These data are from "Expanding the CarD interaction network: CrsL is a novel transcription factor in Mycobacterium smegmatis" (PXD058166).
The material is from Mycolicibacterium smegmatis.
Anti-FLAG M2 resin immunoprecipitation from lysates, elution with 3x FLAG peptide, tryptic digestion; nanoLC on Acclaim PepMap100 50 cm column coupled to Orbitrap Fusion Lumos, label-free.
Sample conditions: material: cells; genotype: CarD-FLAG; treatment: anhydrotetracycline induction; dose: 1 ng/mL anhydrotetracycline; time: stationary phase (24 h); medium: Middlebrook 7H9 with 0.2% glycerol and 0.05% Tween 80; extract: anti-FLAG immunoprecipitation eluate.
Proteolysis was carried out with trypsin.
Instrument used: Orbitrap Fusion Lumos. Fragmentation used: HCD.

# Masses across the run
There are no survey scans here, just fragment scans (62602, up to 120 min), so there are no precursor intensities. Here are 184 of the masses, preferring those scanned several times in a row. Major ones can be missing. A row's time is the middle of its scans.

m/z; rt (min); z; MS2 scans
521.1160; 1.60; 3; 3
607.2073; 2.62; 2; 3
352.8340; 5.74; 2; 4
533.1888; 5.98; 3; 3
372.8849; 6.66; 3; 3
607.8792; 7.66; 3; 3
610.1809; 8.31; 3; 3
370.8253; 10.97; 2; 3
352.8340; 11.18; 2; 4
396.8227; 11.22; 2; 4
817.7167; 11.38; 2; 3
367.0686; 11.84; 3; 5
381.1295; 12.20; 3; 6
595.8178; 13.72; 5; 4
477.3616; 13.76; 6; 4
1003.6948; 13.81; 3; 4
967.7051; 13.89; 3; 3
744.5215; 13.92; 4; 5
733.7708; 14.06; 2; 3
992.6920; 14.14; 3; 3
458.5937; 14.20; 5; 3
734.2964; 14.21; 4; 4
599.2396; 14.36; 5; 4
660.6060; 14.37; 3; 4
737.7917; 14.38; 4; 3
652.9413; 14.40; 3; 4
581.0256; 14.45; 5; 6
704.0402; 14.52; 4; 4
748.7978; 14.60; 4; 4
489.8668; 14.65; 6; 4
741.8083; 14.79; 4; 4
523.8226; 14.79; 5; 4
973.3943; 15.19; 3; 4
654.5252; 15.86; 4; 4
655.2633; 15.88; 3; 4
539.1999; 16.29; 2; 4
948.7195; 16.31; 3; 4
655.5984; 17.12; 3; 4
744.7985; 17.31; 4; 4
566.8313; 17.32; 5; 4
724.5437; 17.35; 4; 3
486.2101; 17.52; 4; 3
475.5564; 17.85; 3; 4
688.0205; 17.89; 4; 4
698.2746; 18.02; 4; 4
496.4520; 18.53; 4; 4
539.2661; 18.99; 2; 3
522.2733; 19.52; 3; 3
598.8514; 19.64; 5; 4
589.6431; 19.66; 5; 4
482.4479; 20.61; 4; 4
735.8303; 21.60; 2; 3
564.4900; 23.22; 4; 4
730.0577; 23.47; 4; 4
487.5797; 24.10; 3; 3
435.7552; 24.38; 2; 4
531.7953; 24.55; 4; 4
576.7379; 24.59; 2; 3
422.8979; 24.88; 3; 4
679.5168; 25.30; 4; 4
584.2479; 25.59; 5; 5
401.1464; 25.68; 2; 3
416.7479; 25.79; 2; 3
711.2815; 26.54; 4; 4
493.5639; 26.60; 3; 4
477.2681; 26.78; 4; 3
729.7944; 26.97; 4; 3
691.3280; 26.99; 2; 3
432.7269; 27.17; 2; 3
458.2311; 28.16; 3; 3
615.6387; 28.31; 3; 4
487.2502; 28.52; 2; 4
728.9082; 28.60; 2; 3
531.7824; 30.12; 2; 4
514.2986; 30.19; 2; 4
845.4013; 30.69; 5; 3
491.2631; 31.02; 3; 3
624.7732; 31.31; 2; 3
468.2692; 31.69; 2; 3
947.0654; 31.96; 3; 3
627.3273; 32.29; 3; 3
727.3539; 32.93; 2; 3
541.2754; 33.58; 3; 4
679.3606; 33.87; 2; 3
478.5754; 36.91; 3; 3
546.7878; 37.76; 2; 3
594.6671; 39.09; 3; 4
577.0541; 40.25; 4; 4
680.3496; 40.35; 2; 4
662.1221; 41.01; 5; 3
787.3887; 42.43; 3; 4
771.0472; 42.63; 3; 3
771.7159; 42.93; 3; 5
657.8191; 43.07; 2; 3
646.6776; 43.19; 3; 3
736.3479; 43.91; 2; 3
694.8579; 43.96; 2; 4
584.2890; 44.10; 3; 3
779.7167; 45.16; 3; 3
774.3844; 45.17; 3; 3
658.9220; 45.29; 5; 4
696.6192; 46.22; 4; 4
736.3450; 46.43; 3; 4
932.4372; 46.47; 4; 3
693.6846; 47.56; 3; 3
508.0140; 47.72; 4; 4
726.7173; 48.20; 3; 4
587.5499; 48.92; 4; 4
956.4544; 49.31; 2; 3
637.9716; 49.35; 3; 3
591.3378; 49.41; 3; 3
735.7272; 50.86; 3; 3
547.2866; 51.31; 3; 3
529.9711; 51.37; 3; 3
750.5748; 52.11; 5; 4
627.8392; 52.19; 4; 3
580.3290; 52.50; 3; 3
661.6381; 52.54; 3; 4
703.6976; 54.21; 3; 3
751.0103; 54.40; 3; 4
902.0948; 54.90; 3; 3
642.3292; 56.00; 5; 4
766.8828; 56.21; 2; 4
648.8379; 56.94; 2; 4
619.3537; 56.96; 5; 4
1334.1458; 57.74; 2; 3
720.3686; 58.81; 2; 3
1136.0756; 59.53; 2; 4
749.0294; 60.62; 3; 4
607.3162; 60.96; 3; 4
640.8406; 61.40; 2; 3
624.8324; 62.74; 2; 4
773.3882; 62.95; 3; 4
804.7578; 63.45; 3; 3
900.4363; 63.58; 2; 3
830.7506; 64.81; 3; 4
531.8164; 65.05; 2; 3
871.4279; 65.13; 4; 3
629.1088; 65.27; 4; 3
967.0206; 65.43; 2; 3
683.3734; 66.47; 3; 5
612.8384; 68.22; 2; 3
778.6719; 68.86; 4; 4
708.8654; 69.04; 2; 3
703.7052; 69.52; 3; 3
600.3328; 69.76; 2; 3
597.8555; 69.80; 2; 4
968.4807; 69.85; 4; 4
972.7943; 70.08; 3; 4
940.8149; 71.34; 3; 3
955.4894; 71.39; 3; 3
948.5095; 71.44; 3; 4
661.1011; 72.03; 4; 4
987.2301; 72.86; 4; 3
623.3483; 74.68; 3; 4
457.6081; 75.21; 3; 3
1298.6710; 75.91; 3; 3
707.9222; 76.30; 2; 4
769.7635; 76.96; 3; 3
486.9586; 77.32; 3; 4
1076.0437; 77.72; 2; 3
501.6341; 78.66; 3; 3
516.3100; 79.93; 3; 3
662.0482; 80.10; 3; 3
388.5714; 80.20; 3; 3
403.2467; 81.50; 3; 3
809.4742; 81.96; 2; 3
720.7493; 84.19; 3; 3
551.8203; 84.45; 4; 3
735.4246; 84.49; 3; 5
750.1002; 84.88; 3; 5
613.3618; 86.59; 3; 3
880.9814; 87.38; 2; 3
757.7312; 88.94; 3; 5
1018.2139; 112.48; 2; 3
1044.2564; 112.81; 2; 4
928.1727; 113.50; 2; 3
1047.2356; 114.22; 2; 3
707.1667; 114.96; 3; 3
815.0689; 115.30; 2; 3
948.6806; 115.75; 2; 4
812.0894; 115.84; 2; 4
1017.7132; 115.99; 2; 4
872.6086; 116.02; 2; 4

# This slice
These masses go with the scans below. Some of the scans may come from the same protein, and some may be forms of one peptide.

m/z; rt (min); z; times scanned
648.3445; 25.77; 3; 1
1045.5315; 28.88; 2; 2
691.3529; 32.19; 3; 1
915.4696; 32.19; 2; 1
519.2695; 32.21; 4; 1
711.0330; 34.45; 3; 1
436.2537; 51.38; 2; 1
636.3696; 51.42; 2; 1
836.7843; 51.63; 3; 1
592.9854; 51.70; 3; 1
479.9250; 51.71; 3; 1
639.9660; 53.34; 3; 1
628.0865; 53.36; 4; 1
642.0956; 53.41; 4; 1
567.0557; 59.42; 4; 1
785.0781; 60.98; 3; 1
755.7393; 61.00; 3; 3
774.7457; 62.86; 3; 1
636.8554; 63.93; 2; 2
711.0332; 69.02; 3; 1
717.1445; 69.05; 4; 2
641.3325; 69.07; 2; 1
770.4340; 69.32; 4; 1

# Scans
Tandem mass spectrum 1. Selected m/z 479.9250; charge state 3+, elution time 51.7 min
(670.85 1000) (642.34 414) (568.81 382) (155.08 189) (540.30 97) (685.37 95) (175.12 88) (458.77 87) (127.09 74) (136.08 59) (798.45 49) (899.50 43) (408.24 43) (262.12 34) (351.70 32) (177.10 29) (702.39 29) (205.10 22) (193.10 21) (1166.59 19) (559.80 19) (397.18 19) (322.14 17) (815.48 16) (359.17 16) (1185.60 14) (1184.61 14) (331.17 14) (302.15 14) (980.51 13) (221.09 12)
Interpreted peaks: 175.12 y1, 702.39 y6, 351.70 y6++, 815.48 y7, 408.24 y7++, 458.77 y8++, 540.30 y9++, 568.81 y10++, 642.34 y11++, 670.85 y12++, 155.08 b2, 302.15 b3, 359.17 b4, 685.37 y6-NH3, 798.45 y7-NH3, 899.50 y8-NH3, 559.80 y10-H2O++, 127.09 a2, 331.17 a4, 177.10 int GF-CO, 193.10 int GY-CO, 205.10 int GF, 221.09 int GY, 262.12 int GFG, 322.14 int GYT, 136.08 imm Y
Peptide: PGFGYTLGNSLRR, secure, 99%
Source protein: DNA-directed RNA polymerase subunit alpha (rpoA, A0QSL8)

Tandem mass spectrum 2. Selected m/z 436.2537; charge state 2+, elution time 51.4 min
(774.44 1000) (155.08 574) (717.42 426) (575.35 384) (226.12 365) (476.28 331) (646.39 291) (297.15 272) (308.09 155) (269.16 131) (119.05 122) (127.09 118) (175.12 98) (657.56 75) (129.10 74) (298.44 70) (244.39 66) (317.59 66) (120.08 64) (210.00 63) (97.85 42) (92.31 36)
Interpreted peaks: 175.12 y1, 476.28 y4, 575.35 y5, 646.39 y6, 717.42 y7, 774.44 y8, 155.08 b2, 226.12 b3, 297.15 b4, 127.09 a2, 269.16 a4
Peptide: PGAAVTSIR, secure, 99%
Source protein: DNA-directed RNA polymerase subunit alpha (rpoA, A0QSL8)

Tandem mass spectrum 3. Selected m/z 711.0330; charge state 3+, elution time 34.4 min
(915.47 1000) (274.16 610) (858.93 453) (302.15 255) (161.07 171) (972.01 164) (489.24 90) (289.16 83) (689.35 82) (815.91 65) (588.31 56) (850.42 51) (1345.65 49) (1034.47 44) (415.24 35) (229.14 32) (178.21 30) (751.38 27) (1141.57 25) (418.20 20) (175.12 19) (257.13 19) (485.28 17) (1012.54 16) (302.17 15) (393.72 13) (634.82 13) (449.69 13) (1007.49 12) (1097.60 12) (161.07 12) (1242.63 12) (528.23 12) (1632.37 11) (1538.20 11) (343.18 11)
Interpreted peaks: 175.12 y1, 289.16 y2, 418.20 y3, 489.24 y4, 588.31 y5, 689.35 y6, 1034.47 y9, 1345.65 y12, 751.38 y13++, 858.93 y15++, 915.47 y16++, 972.01 y17++, 302.15 b2, 415.24 b3, 393.72 b6++, 1097.60 b9, 850.42 y15-NH3++, 161.07 a1, 274.16 a2, 302.17 int TLS, 485.28 int ISQR
Peptide: (+57.02)-MLISQRPTLSEETVAENR, probable, 85%; or M(+57.02)LISQRPTLSEETVAENR, outside chance, 5%
The fragments leave the site open.
Source protein: DNA-directed RNA polymerase subunit alpha (rpoA, A0QSL8)

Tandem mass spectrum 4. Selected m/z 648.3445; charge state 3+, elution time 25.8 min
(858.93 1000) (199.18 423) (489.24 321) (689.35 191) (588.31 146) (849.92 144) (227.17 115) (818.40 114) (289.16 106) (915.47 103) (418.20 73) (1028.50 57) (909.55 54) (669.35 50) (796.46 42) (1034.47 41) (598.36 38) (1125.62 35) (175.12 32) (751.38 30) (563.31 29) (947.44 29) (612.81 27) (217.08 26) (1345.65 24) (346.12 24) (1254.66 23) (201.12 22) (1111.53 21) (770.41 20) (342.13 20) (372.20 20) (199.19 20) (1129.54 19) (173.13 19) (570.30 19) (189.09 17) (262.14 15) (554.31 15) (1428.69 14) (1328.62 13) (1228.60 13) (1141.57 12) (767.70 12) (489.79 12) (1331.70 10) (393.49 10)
Compared with scan 3, this peptide measures about 188.07 Da lighter. Recurring here: scan 3's y4, y5, y6, y9, y12, y13++, y15++ and y16++. Moved by the same mass: scan 3's b3 to 227.17 (b2 here), b9 to 909.55 (b8 here).
Interpreted peaks: 175.12 y1, 289.16 y2, 418.20 y3, 489.24 y4, 588.31 y5, 689.35 y6, 818.40 y7, 947.44 y8, 1034.47 y9, 1345.65 y12, 751.38 y13++, 858.93 y15++, 915.47 y16++, 227.17 b2, 598.36 b5, 796.46 b7, 909.55 b8, 1125.62 b10, 563.31 b10++, 1254.66 b11, 570.30 y5-H2O, 1129.54 y10-H2O, 1328.62 y12-NH3, 849.92 y15-H2O++, 489.79 b9-H2O++, 554.31 b10-H2O++, 669.35 b12-H2O++, 199.18 a2, 173.13 int IS-CO, 189.09 int SE-CO, 201.12 int IS, 217.08 int SE, 346.12 int SEE, 372.20 int SQR
Peptide: LISQRPTLSEETVAENR, secure, 99%
Source protein: DNA-directed RNA polymerase subunit alpha (rpoA, A0QSL8)

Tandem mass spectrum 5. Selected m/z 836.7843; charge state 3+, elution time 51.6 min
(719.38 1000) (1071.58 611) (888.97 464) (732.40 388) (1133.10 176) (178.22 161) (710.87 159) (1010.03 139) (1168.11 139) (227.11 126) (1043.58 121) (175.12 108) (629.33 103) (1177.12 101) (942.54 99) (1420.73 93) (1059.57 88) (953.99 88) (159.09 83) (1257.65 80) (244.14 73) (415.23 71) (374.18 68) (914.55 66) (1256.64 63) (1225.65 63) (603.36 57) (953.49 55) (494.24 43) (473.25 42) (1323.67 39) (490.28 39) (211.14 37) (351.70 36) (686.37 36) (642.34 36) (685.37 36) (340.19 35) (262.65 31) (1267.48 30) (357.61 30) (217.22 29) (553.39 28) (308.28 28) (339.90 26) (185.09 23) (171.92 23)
Against scan 1, this peptide measures about 1070.58 Da heavier. Shared peaks include that scan's y1, y6++ and y11++. Shifted by that mass: scan 1's b2 to 1225.65 (b11 here).
Interpreted peaks: 175.12 y1, 351.70 y6++, 642.34 y11++, 719.38 y13++, 888.97 y16++, 953.49 y17++, 1010.03 y18++, 1059.57 y19++, 1133.10 y20++, 244.14 b2, 490.28 b4, 603.36 b5, 732.40 b6, 415.23 b7++, 942.54 b8, 1071.58 b9, 1225.65 b11, 685.37 y6-NH3, 1323.67 y12-NH3, 1420.73 y13-NH3, 710.87 y13-NH3++, 227.11 b2-NH3, 374.18 b3-NH3, 473.25 b4-NH3, 914.55 a8, 1043.58 a9, 211.14 int PL, 340.19 int IEP, 953.99 y17++ M+1
Peptide: SRFVIEPLEPGFGYTLGNSLRR, secure, 99%
Source protein: DNA-directed RNA polymerase subunit alpha (rpoA, A0QSL8)

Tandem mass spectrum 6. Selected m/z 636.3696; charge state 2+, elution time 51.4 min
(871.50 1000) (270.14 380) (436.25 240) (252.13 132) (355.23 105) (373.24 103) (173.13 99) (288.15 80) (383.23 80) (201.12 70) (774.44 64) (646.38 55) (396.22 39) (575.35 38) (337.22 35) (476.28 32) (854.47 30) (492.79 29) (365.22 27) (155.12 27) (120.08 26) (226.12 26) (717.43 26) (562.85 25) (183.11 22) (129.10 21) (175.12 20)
Relative to scan 2, the neutral mass is about 400.23 Da heavier. Shared peaks include that scan's y1, y4, y5, y6, y7 and y8.
Interpreted peaks: 175.12 y1, 476.28 y4, 575.35 y5, 646.38 y6, 717.43 y7, 774.44 y8, 871.50 y9, 436.25 y9++, 492.79 y10++, 201.12 b2, 288.15 b3, 854.47 y9-NH3, 183.11 b2-H2O, 270.14 b3-H2O, 383.23 b4-H2O, 173.13 a2, 226.12 int PGA, 396.22 int PGAAV
Peptide: LSSIPGAAVTSIR, secure, 99%
Source protein: DNA-directed RNA polymerase subunit alpha (rpoA, A0QSL8)

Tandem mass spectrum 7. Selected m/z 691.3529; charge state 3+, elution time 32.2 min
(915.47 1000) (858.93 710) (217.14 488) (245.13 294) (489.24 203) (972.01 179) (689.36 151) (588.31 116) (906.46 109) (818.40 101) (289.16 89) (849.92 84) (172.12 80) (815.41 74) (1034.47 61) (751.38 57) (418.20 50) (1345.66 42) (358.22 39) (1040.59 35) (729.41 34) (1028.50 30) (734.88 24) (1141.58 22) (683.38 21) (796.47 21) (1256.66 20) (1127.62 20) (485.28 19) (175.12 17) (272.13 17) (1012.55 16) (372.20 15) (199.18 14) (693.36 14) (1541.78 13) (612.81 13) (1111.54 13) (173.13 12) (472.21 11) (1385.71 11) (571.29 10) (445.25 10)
Interpreted peaks: nothing assigned
Peptide: unassigned

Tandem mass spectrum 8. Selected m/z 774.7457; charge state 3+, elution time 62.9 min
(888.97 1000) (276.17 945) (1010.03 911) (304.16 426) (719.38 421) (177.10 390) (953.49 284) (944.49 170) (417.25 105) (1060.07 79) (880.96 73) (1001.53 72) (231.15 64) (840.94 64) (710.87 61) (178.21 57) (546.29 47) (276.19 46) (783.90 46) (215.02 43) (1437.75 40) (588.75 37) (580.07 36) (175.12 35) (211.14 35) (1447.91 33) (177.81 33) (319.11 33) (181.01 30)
Interpreted peaks: 175.12 y1, 1437.75 y13, 719.38 y13++, 783.90 y14++, 888.97 y16++, 953.49 y17++, 1010.03 y18++, 304.16 b2, 417.25 b3, 546.29 b4, 710.87 y13-NH3++, 944.49 y17-H2O++, 177.10 a1, 276.17 a2, 211.14 int PL
Peptide: (+57.02)-FVIEPLEPGFGYTLGNSLRR, outside chance, 35%
Source protein: DNA-directed RNA polymerase subunit alpha (rpoA, A0QSL8), if the peptide is right

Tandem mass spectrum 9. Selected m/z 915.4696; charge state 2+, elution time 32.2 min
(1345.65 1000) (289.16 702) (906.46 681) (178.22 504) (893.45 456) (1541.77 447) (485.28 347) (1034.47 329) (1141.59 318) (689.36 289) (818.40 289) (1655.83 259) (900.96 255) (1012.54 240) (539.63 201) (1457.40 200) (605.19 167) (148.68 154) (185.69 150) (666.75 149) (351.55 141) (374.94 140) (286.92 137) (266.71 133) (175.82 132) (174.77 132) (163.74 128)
Compared with scan 4, this peptide measures about 113.09 Da lighter. The peaks in common include that scan's y2, y6, y7, y9 and y12. Shifted by that mass: that scan's b5 to 485.28 (b4 here), b10 to 1012.54 (b9 here), b11 to 1141.59 (b10 here).
Interpreted peaks: 289.16 y2, 689.36 y6, 818.40 y7, 1034.47 y9, 1345.65 y12, 485.28 b4, 1012.54 b9, 1141.59 b10, 1541.77 b14, 1655.83 b15, 906.46 precursor-H2O++
Peptide: ISQRPTLSEETVAENR, probable, 90%
Source protein: DNA-directed RNA polymerase subunit alpha (rpoA, A0QSL8)

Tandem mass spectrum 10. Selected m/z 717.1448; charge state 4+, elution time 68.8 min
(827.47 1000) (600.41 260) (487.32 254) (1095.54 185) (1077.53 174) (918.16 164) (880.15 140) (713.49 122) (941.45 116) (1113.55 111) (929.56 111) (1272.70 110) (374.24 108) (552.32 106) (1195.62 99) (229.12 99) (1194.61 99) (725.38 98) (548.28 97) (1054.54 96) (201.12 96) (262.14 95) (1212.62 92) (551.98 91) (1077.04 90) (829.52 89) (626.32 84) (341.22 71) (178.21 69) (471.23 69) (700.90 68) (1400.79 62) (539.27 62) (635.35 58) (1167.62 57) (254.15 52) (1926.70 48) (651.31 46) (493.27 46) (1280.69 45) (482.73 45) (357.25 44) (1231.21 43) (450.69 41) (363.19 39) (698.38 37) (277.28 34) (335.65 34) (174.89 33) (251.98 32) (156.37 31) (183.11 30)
Interpreted peaks: 374.24 y3, 487.32 y4, 600.41 y5, 713.49 y6, 357.25 y6++, 929.56 y8, 1272.70 y11, 1400.79 y12, 700.90 y12++, 827.47 y15++, 551.98 y15+++, 918.16 y25+++, 229.12 b2, 635.35 b6, 1113.55 b10, 1212.62 b11, 1077.04 b20++, 1095.54 b10-H2O, 548.28 b10-H2O++, 1194.61 b11-H2O, 201.12 a2, 254.15 int VPG, 341.22 int ILN, 626.32 int PGVKED, 552.32 y15+++ M+1, 1077.53 b20++ M+1, 1195.62 b11-H2O M+1
Peptide: IDGVLHEFTTVPGVKEDVTDIILNLK, probable, 90%
Source protein: DNA-directed RNA polymerase subunit alpha (rpoA, A0QSL8)

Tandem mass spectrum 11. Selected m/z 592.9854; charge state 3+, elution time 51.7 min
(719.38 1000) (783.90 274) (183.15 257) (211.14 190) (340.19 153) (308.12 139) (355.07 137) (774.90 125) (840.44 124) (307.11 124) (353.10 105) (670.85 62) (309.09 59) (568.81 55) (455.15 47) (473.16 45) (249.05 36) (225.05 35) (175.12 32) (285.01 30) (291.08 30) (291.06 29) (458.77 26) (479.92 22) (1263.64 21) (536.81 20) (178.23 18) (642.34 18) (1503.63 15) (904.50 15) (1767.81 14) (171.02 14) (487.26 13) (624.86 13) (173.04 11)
Relative to scan 1, this peptide measures about 339.18 Da heavier. Shared peaks include scan 1's y1, y8++, y10++, y11++ and y12++.
Interpreted peaks: 175.12 y1, 458.77 y8++, 568.81 y10++, 642.34 y11++, 670.85 y12++, 719.38 y13++, 479.92 y13+++, 783.90 y14++, 840.44 y15++, 211.14 b2, 340.19 b3, 774.90 y14-H2O++, 183.15 a2
Peptide: PLEPGFGYTLGNSLRR, secure, 99%
Source protein: DNA-directed RNA polymerase subunit alpha (rpoA, A0QSL8)

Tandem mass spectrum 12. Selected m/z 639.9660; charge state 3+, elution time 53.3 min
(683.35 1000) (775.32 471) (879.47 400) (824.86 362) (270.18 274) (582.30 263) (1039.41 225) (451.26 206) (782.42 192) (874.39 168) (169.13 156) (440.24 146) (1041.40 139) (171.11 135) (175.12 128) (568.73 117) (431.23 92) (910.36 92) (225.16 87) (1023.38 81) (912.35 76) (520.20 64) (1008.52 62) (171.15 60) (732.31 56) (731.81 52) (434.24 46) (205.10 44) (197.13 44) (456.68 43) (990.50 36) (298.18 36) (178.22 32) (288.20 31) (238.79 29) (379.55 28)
Interpreted peaks: 175.12 y1, 288.20 y2, 451.26 y3, 582.30 y4, 683.35 y5, 782.42 y6, 879.47 y7, 440.24 y7++, 1008.52 y8, 731.81 y12++, 775.32 y13++, 824.86 y14++, 874.39 y15++, 171.11 b2, 270.18 b3, 910.36 b9, 1039.41 b10, 434.24 y3-NH3, 431.23 y7-H2O++, 990.50 y8-H2O, 169.13 int PV-CO, 197.13 int PV, 298.18 int PVT, 732.31 y12++ M+1
Peptide: GLVVSSDDDEPVTMYLR plus a sodium ion in place of a proton (+21.982 Da), site not determined, probable, 90%
Source protein: DNA-directed RNA polymerase subunit alpha (rpoA, A0QSL8)

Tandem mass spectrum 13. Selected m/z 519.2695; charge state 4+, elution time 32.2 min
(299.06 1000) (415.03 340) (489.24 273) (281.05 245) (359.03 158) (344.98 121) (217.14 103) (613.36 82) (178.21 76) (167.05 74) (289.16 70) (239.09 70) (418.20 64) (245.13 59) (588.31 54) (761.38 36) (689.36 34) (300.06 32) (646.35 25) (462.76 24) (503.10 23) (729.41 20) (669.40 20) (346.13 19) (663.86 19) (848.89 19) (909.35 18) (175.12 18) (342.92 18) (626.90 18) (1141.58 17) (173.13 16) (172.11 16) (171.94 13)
Compared with scan 3, the neutral mass is about 57.03 Da lighter. Recurring here: scan 3's y1, y2, y3, y4, y5 and y6. Moved by the same mass: that scan's b2 to 245.13.
Interpreted peaks: 175.12 y1, 289.16 y2, 418.20 y3, 489.24 y4, 588.31 y5, 689.36 y6, 245.13 b2, 729.41 b6, 217.14 a2, 346.13 int SEE
Peptide: MLISQRPTLSEETVAENR, probable, 90%
Source protein: DNA-directed RNA polymerase subunit alpha (rpoA, A0QSL8)

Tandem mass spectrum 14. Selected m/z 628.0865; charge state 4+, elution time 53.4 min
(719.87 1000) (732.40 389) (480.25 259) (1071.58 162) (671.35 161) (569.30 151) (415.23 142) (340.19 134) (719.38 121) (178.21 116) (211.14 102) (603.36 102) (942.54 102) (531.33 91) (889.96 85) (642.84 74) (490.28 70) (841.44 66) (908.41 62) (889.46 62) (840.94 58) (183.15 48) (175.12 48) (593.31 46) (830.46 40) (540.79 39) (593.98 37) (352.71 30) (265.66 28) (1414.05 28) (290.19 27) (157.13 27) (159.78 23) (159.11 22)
Compared with scan 5, the neutral mass is about 0.99 Da heavier. Shared peaks include that scan's b4, b5, b6, b7++, b8, b9 and y1. Moved by the same mass, divided by the ion's charge: scan 5's y11++ to 642.84, y13++ to 719.87, y16++ to 889.46.
Interpreted peaks: 175.12 y1, 531.33 y4, 540.79 y9++, 569.30 y10++, 642.84 y11++, 671.35 y12++, 719.87 y13++, 480.25 y13+++, 840.94 y15++, 889.46 y16++, 593.31 y16+++, 490.28 b4, 603.36 b5, 732.40 b6, 415.23 b7++, 942.54 b8, 1071.58 b9, 183.15 int PL-CO, 211.14 int PL, 340.19 int IEP, 841.44 y15++ M+1, 889.96 y16++ M+1
Peptide: SRFVIEPLEPGFGYTLGN(+0.98)SLRR, probable, 95%
Source protein: DNA-directed RNA polymerase subunit alpha (rpoA, A0QSL8)

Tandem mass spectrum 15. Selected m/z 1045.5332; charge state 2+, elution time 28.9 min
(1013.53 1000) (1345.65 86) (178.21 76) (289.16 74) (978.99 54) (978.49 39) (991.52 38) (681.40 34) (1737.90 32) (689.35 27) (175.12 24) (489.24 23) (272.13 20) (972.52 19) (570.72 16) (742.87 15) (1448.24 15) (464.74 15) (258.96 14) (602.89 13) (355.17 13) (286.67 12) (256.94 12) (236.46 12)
Compared with scan 13, this peptide measures about 16.00 Da heavier. Shared peaks include that scan's y1, y2, y4 and y6.
Interpreted peaks: 175.12 y1, 289.16 y2, 489.24 y4, 689.35 y6, 1345.65 y12, 272.13 y2-NH3, 681.40 b6-CH4SO, 742.87 b13-H2O++, 1737.90 b16-CH4SO, 1013.53 precursor-CH4SO++
Peptide: M(+15.99)LISQRPTLSEETVAENR, probable, 90%
Source protein: DNA-directed RNA polymerase subunit alpha (rpoA, A0QSL8)

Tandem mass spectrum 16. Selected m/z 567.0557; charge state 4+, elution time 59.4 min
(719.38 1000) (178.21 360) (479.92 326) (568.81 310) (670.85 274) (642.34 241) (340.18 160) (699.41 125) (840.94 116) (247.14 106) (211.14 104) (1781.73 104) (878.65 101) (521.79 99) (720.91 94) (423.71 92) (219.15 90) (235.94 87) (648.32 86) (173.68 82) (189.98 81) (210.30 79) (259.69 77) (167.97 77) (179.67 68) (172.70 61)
Relative to scan 5, this peptide measures about 243.14 Da lighter. Recurring here: that scan's y11++ and y13++. Shifted by that mass: scan 5's b4 to 247.14 (b2 here), b8 to 699.41 (b6 here).
Interpreted peaks: 568.81 y10++, 642.34 y11++, 670.85 y12++, 719.38 y13++, 479.92 y13+++, 247.14 b2, 699.41 b6, 219.15 a2, 211.14 int PL, 340.18 int IEP
Peptide: FVIEPLEPGFGYTLGNSLRR, probable, 90%
Source protein: DNA-directed RNA polymerase subunit alpha (rpoA, A0QSL8)

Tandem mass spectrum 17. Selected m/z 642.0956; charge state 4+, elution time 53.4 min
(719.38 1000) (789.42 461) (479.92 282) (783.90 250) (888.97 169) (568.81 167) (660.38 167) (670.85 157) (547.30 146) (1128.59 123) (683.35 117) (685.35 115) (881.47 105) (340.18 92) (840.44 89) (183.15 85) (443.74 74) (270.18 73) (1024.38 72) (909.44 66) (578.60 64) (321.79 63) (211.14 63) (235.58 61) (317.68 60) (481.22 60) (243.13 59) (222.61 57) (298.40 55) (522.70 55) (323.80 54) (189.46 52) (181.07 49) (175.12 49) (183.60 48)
Interpreted peaks: 175.12 y1, 568.81 y10++, 670.85 y12++, 719.38 y13++, 479.92 y13+++, 783.90 y14++, 840.44 y15++, 888.97 y16++, 547.30 b4, 660.38 b5, 789.42 b6, 443.74 b7++, 1128.59 b9, 183.15 int PL-CO, 211.14 int PL, 243.13 int IE, 340.18 int IEP
Peptide: (+57.02)-SRFVIEPLEPGFGYTLGNSLRR, outside chance, 35%
Source protein: DNA-directed RNA polymerase subunit alpha (rpoA, A0QSL8), if the peptide is right

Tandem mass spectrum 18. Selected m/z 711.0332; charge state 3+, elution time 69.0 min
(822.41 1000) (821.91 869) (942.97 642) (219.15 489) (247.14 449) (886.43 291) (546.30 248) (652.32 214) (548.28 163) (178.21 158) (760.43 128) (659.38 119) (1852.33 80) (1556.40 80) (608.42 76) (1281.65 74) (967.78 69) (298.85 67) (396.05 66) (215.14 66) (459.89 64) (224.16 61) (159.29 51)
Interpreted peaks: 546.30 y5, 659.38 y6, 760.43 y7, 1281.65 y12, 821.91 y15++, 886.43 y16++, 942.97 y17++, 247.14 b2, 219.15 a2, 215.14 int TL, 822.41 y15++ M+1
Peptide: FVIEPLEPGFGYTLGNSLR + a sodium ion in place of a proton (+21.982 Da) (site open), uncertain, 40%
Source protein: DNA-directed RNA polymerase subunit alpha (rpoA, A0QSL8), if the peptide is right

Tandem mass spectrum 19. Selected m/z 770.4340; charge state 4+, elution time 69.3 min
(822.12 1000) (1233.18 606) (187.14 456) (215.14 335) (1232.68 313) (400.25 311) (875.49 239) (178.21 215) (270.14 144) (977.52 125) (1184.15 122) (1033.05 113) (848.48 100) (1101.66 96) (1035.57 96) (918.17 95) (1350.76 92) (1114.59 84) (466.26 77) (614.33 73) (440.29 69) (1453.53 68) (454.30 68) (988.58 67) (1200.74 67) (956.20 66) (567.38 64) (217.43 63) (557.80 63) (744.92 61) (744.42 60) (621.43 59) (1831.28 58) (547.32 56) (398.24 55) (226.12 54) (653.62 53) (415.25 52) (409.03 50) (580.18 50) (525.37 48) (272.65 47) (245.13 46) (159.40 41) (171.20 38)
Interpreted peaks: 400.25 y4, 848.48 y8, 977.52 y9, 1114.59 y10, 557.80 y10++, 614.33 y11++, 1184.15 y23++, 1232.68 y24++, 822.12 y24+++, 215.14 b2, 415.25 b4, 744.42 b22+++, 875.49 y16-H2O++, 187.14 a2, 226.12 int PGA, 1233.18 y24++ M+1
Peptide: TLLSSIPGAAVTSIRIDGVLHEFTTVPGVK, probable, 90%
Source protein: DNA-directed RNA polymerase subunit alpha (rpoA, A0QSL8)
Further peaks fit a co-eluting peptide: VAGLVLLGAVTPVFGK (2+, m/z 770.98): 440.29 b5, 547.32 y5, 988.58 y10, 1101.66 y11, 1200.74 y12

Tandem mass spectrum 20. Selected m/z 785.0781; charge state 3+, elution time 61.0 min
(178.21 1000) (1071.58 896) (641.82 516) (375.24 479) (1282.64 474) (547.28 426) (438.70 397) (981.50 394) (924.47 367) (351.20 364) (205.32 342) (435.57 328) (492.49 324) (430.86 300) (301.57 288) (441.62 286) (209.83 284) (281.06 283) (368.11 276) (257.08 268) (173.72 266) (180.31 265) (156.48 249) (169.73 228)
Against scan 14, this peptide measures about 156.10 Da lighter. Shared peaks include scan 14's b9. Shifted by that mass, divided by the ion's charge: that scan's y4 to 375.24 (y3 here), y13++ to 641.82 (y12++ here).
Interpreted peaks: 375.24 y3, 547.28 y5, 924.47 y8, 981.50 y9, 1282.64 y12, 641.82 y12++, 1071.58 b9
Peptide: SRFVIEPLEPGFGYTLGN(+0.98)SLR, probable, 90%
Source protein: DNA-directed RNA polymerase subunit alpha (rpoA, A0QSL8)

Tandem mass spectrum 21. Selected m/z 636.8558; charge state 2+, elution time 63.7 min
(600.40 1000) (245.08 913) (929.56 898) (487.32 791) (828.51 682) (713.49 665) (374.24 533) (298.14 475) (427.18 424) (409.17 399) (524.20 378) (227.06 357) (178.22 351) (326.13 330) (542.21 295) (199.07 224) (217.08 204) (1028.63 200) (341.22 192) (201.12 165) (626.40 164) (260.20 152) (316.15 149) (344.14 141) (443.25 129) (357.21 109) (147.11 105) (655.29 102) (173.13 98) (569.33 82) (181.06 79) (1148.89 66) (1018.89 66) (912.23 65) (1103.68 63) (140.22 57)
Against scan 10, this peptide measures about 1592.85 Da lighter. Shared peaks include scan 10's y3, y4, y5, y6 and y8.
Interpreted peaks: 147.11 y1, 260.20 y2, 374.24 y3, 487.32 y4, 600.40 y5, 713.49 y6, 828.51 y7, 929.56 y8, 1028.63 y9, 245.08 b2, 344.14 b3, 357.21 y3-NH3, 227.06 b2-H2O, 326.13 b3-H2O, 427.18 b4-H2O, 542.21 b5-H2O, 655.29 b6-H2O, 217.08 a2, 316.15 a3, 173.13 int VT-CO, 201.12 int VT, 341.22 int ILN, 443.25 int TDII
Peptide: EDVTDIILNLK, secure, 99%
Source protein: DNA-directed RNA polymerase subunit alpha (rpoA, A0QSL8)

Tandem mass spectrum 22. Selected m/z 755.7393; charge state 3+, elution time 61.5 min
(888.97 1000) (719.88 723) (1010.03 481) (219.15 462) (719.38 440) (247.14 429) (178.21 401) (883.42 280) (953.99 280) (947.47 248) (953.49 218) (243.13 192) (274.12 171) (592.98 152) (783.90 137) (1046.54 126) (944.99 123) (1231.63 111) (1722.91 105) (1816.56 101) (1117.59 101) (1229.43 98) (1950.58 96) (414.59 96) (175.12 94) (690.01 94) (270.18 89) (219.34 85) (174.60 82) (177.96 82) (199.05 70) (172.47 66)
Relative to scan 5, this peptide measures about 243.14 Da lighter. Shared peaks include that scan's y1, y13++, y16++, y17++ and y18++. Shifted by that mass: scan 5's b4 to 247.14 (b2 here).
Interpreted peaks: 175.12 y1, 719.38 y13++, 783.90 y14++, 888.97 y16++, 953.49 y17++, 1010.03 y18++, 247.14 b2, 944.99 y17-NH3++, 219.15 a2, 243.13 int IE, 719.88 y13++ M+1, 953.99 y17++ M+1
Peptide: FVIEPLEPGFGYTLGNSLRR, probable, 90%
Source protein: DNA-directed RNA polymerase subunit alpha (rpoA, A0QSL8)

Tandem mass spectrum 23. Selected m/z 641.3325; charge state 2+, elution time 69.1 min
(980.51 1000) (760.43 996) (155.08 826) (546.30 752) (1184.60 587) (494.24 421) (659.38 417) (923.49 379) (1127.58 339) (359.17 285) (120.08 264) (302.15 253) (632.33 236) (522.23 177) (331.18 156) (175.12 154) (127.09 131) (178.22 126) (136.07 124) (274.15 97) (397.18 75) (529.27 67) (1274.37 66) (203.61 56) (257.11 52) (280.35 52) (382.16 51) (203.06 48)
Compared with scan 1, the neutral mass is about 156.10 Da lighter. The peaks in common include that scan's b2, b3, b4 and y1. Shifted by that mass: that scan's y6 to 546.30 (y5 here), y7 to 659.38 (y6 here).
Interpreted peaks: 175.12 y1, 546.30 y5, 659.38 y6, 760.43 y7, 923.49 y8, 980.51 y9, 1127.58 y10, 1184.60 y11, 155.08 b2, 302.15 b3, 359.17 b4, 522.23 b5, 529.27 y5-NH3, 127.09 a2, 274.15 a3, 331.18 a4, 494.24 a5, 632.33 precursor-H2O++, 120.08 imm F, 136.07 imm Y
Peptide: PGFGYTLGNSLR, secure, 99%
Source protein: DNA-directed RNA polymerase subunit alpha (rpoA, A0QSL8)

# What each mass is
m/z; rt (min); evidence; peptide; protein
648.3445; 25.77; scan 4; LISQRPTLSEETVAENR; rpoA
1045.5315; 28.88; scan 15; M(+15.99)LISQRPTLSEETVAENR; rpoA
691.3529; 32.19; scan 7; unlabelled; -
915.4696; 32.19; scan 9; ISQRPTLSEETVAENR; rpoA
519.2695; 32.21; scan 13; MLISQRPTLSEETVAENR; rpoA
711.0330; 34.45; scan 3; (+57.02)-MLISQRPTLSEETVAENR (site uncertain); rpoA
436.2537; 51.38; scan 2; PGAAVTSIR; rpoA
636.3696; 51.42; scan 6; LSSIPGAAVTSIR; rpoA
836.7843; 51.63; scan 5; SRFVIEPLEPGFGYTLGNSLRR; rpoA
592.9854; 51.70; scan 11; PLEPGFGYTLGNSLRR; rpoA
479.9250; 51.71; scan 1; PGFGYTLGNSLRR; rpoA
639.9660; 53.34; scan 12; GLVVSSDDDEPVTMYLR with a sodium ion in place of a proton (+21.982 Da) (unlocalised); rpoA
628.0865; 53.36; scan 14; SRFVIEPLEPGFGYTLGN(+0.98)SLRR; rpoA
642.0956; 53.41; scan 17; (+57.02)-SRFVIEPLEPGFGYTLGNSLRR (only a guess); rpoA, if the peptide is right
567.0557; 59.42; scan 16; FVIEPLEPGFGYTLGNSLRR; rpoA
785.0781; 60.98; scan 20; SRFVIEPLEPGFGYTLGN(+0.98)SLR; rpoA
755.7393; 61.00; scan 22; FVIEPLEPGFGYTLGNSLRR; rpoA
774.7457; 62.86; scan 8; (+57.02)-FVIEPLEPGFGYTLGNSLRR (only a guess); rpoA, if the peptide is right
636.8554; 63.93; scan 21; EDVTDIILNLK; rpoA
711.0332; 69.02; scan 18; FVIEPLEPGFGYTLGNSLR with a sodium ion in place of a proton (+21.982 Da); the site is not settled (only a guess); rpoA, if the peptide is right
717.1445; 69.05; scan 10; IDGVLHEFTTVPGVKEDVTDIILNLK; rpoA
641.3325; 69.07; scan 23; PGFGYTLGNSLR; rpoA
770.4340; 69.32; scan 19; TLLSSIPGAAVTSIRIDGVLHEFTTVPGVK; rpoA

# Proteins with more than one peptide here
- Scans 1, 2, 3, 4, 5, 6, 9, 10, 11, 12, 13, 14, 15, 16, 19, 20, 21, 22 and 23: 15 peptides of DNA-directed RNA polymerase subunit alpha (rpoA, A0QSL8). These scans cover residues 1-98 of its 350 residues. Scans 8, 17 and 18 may belong here too.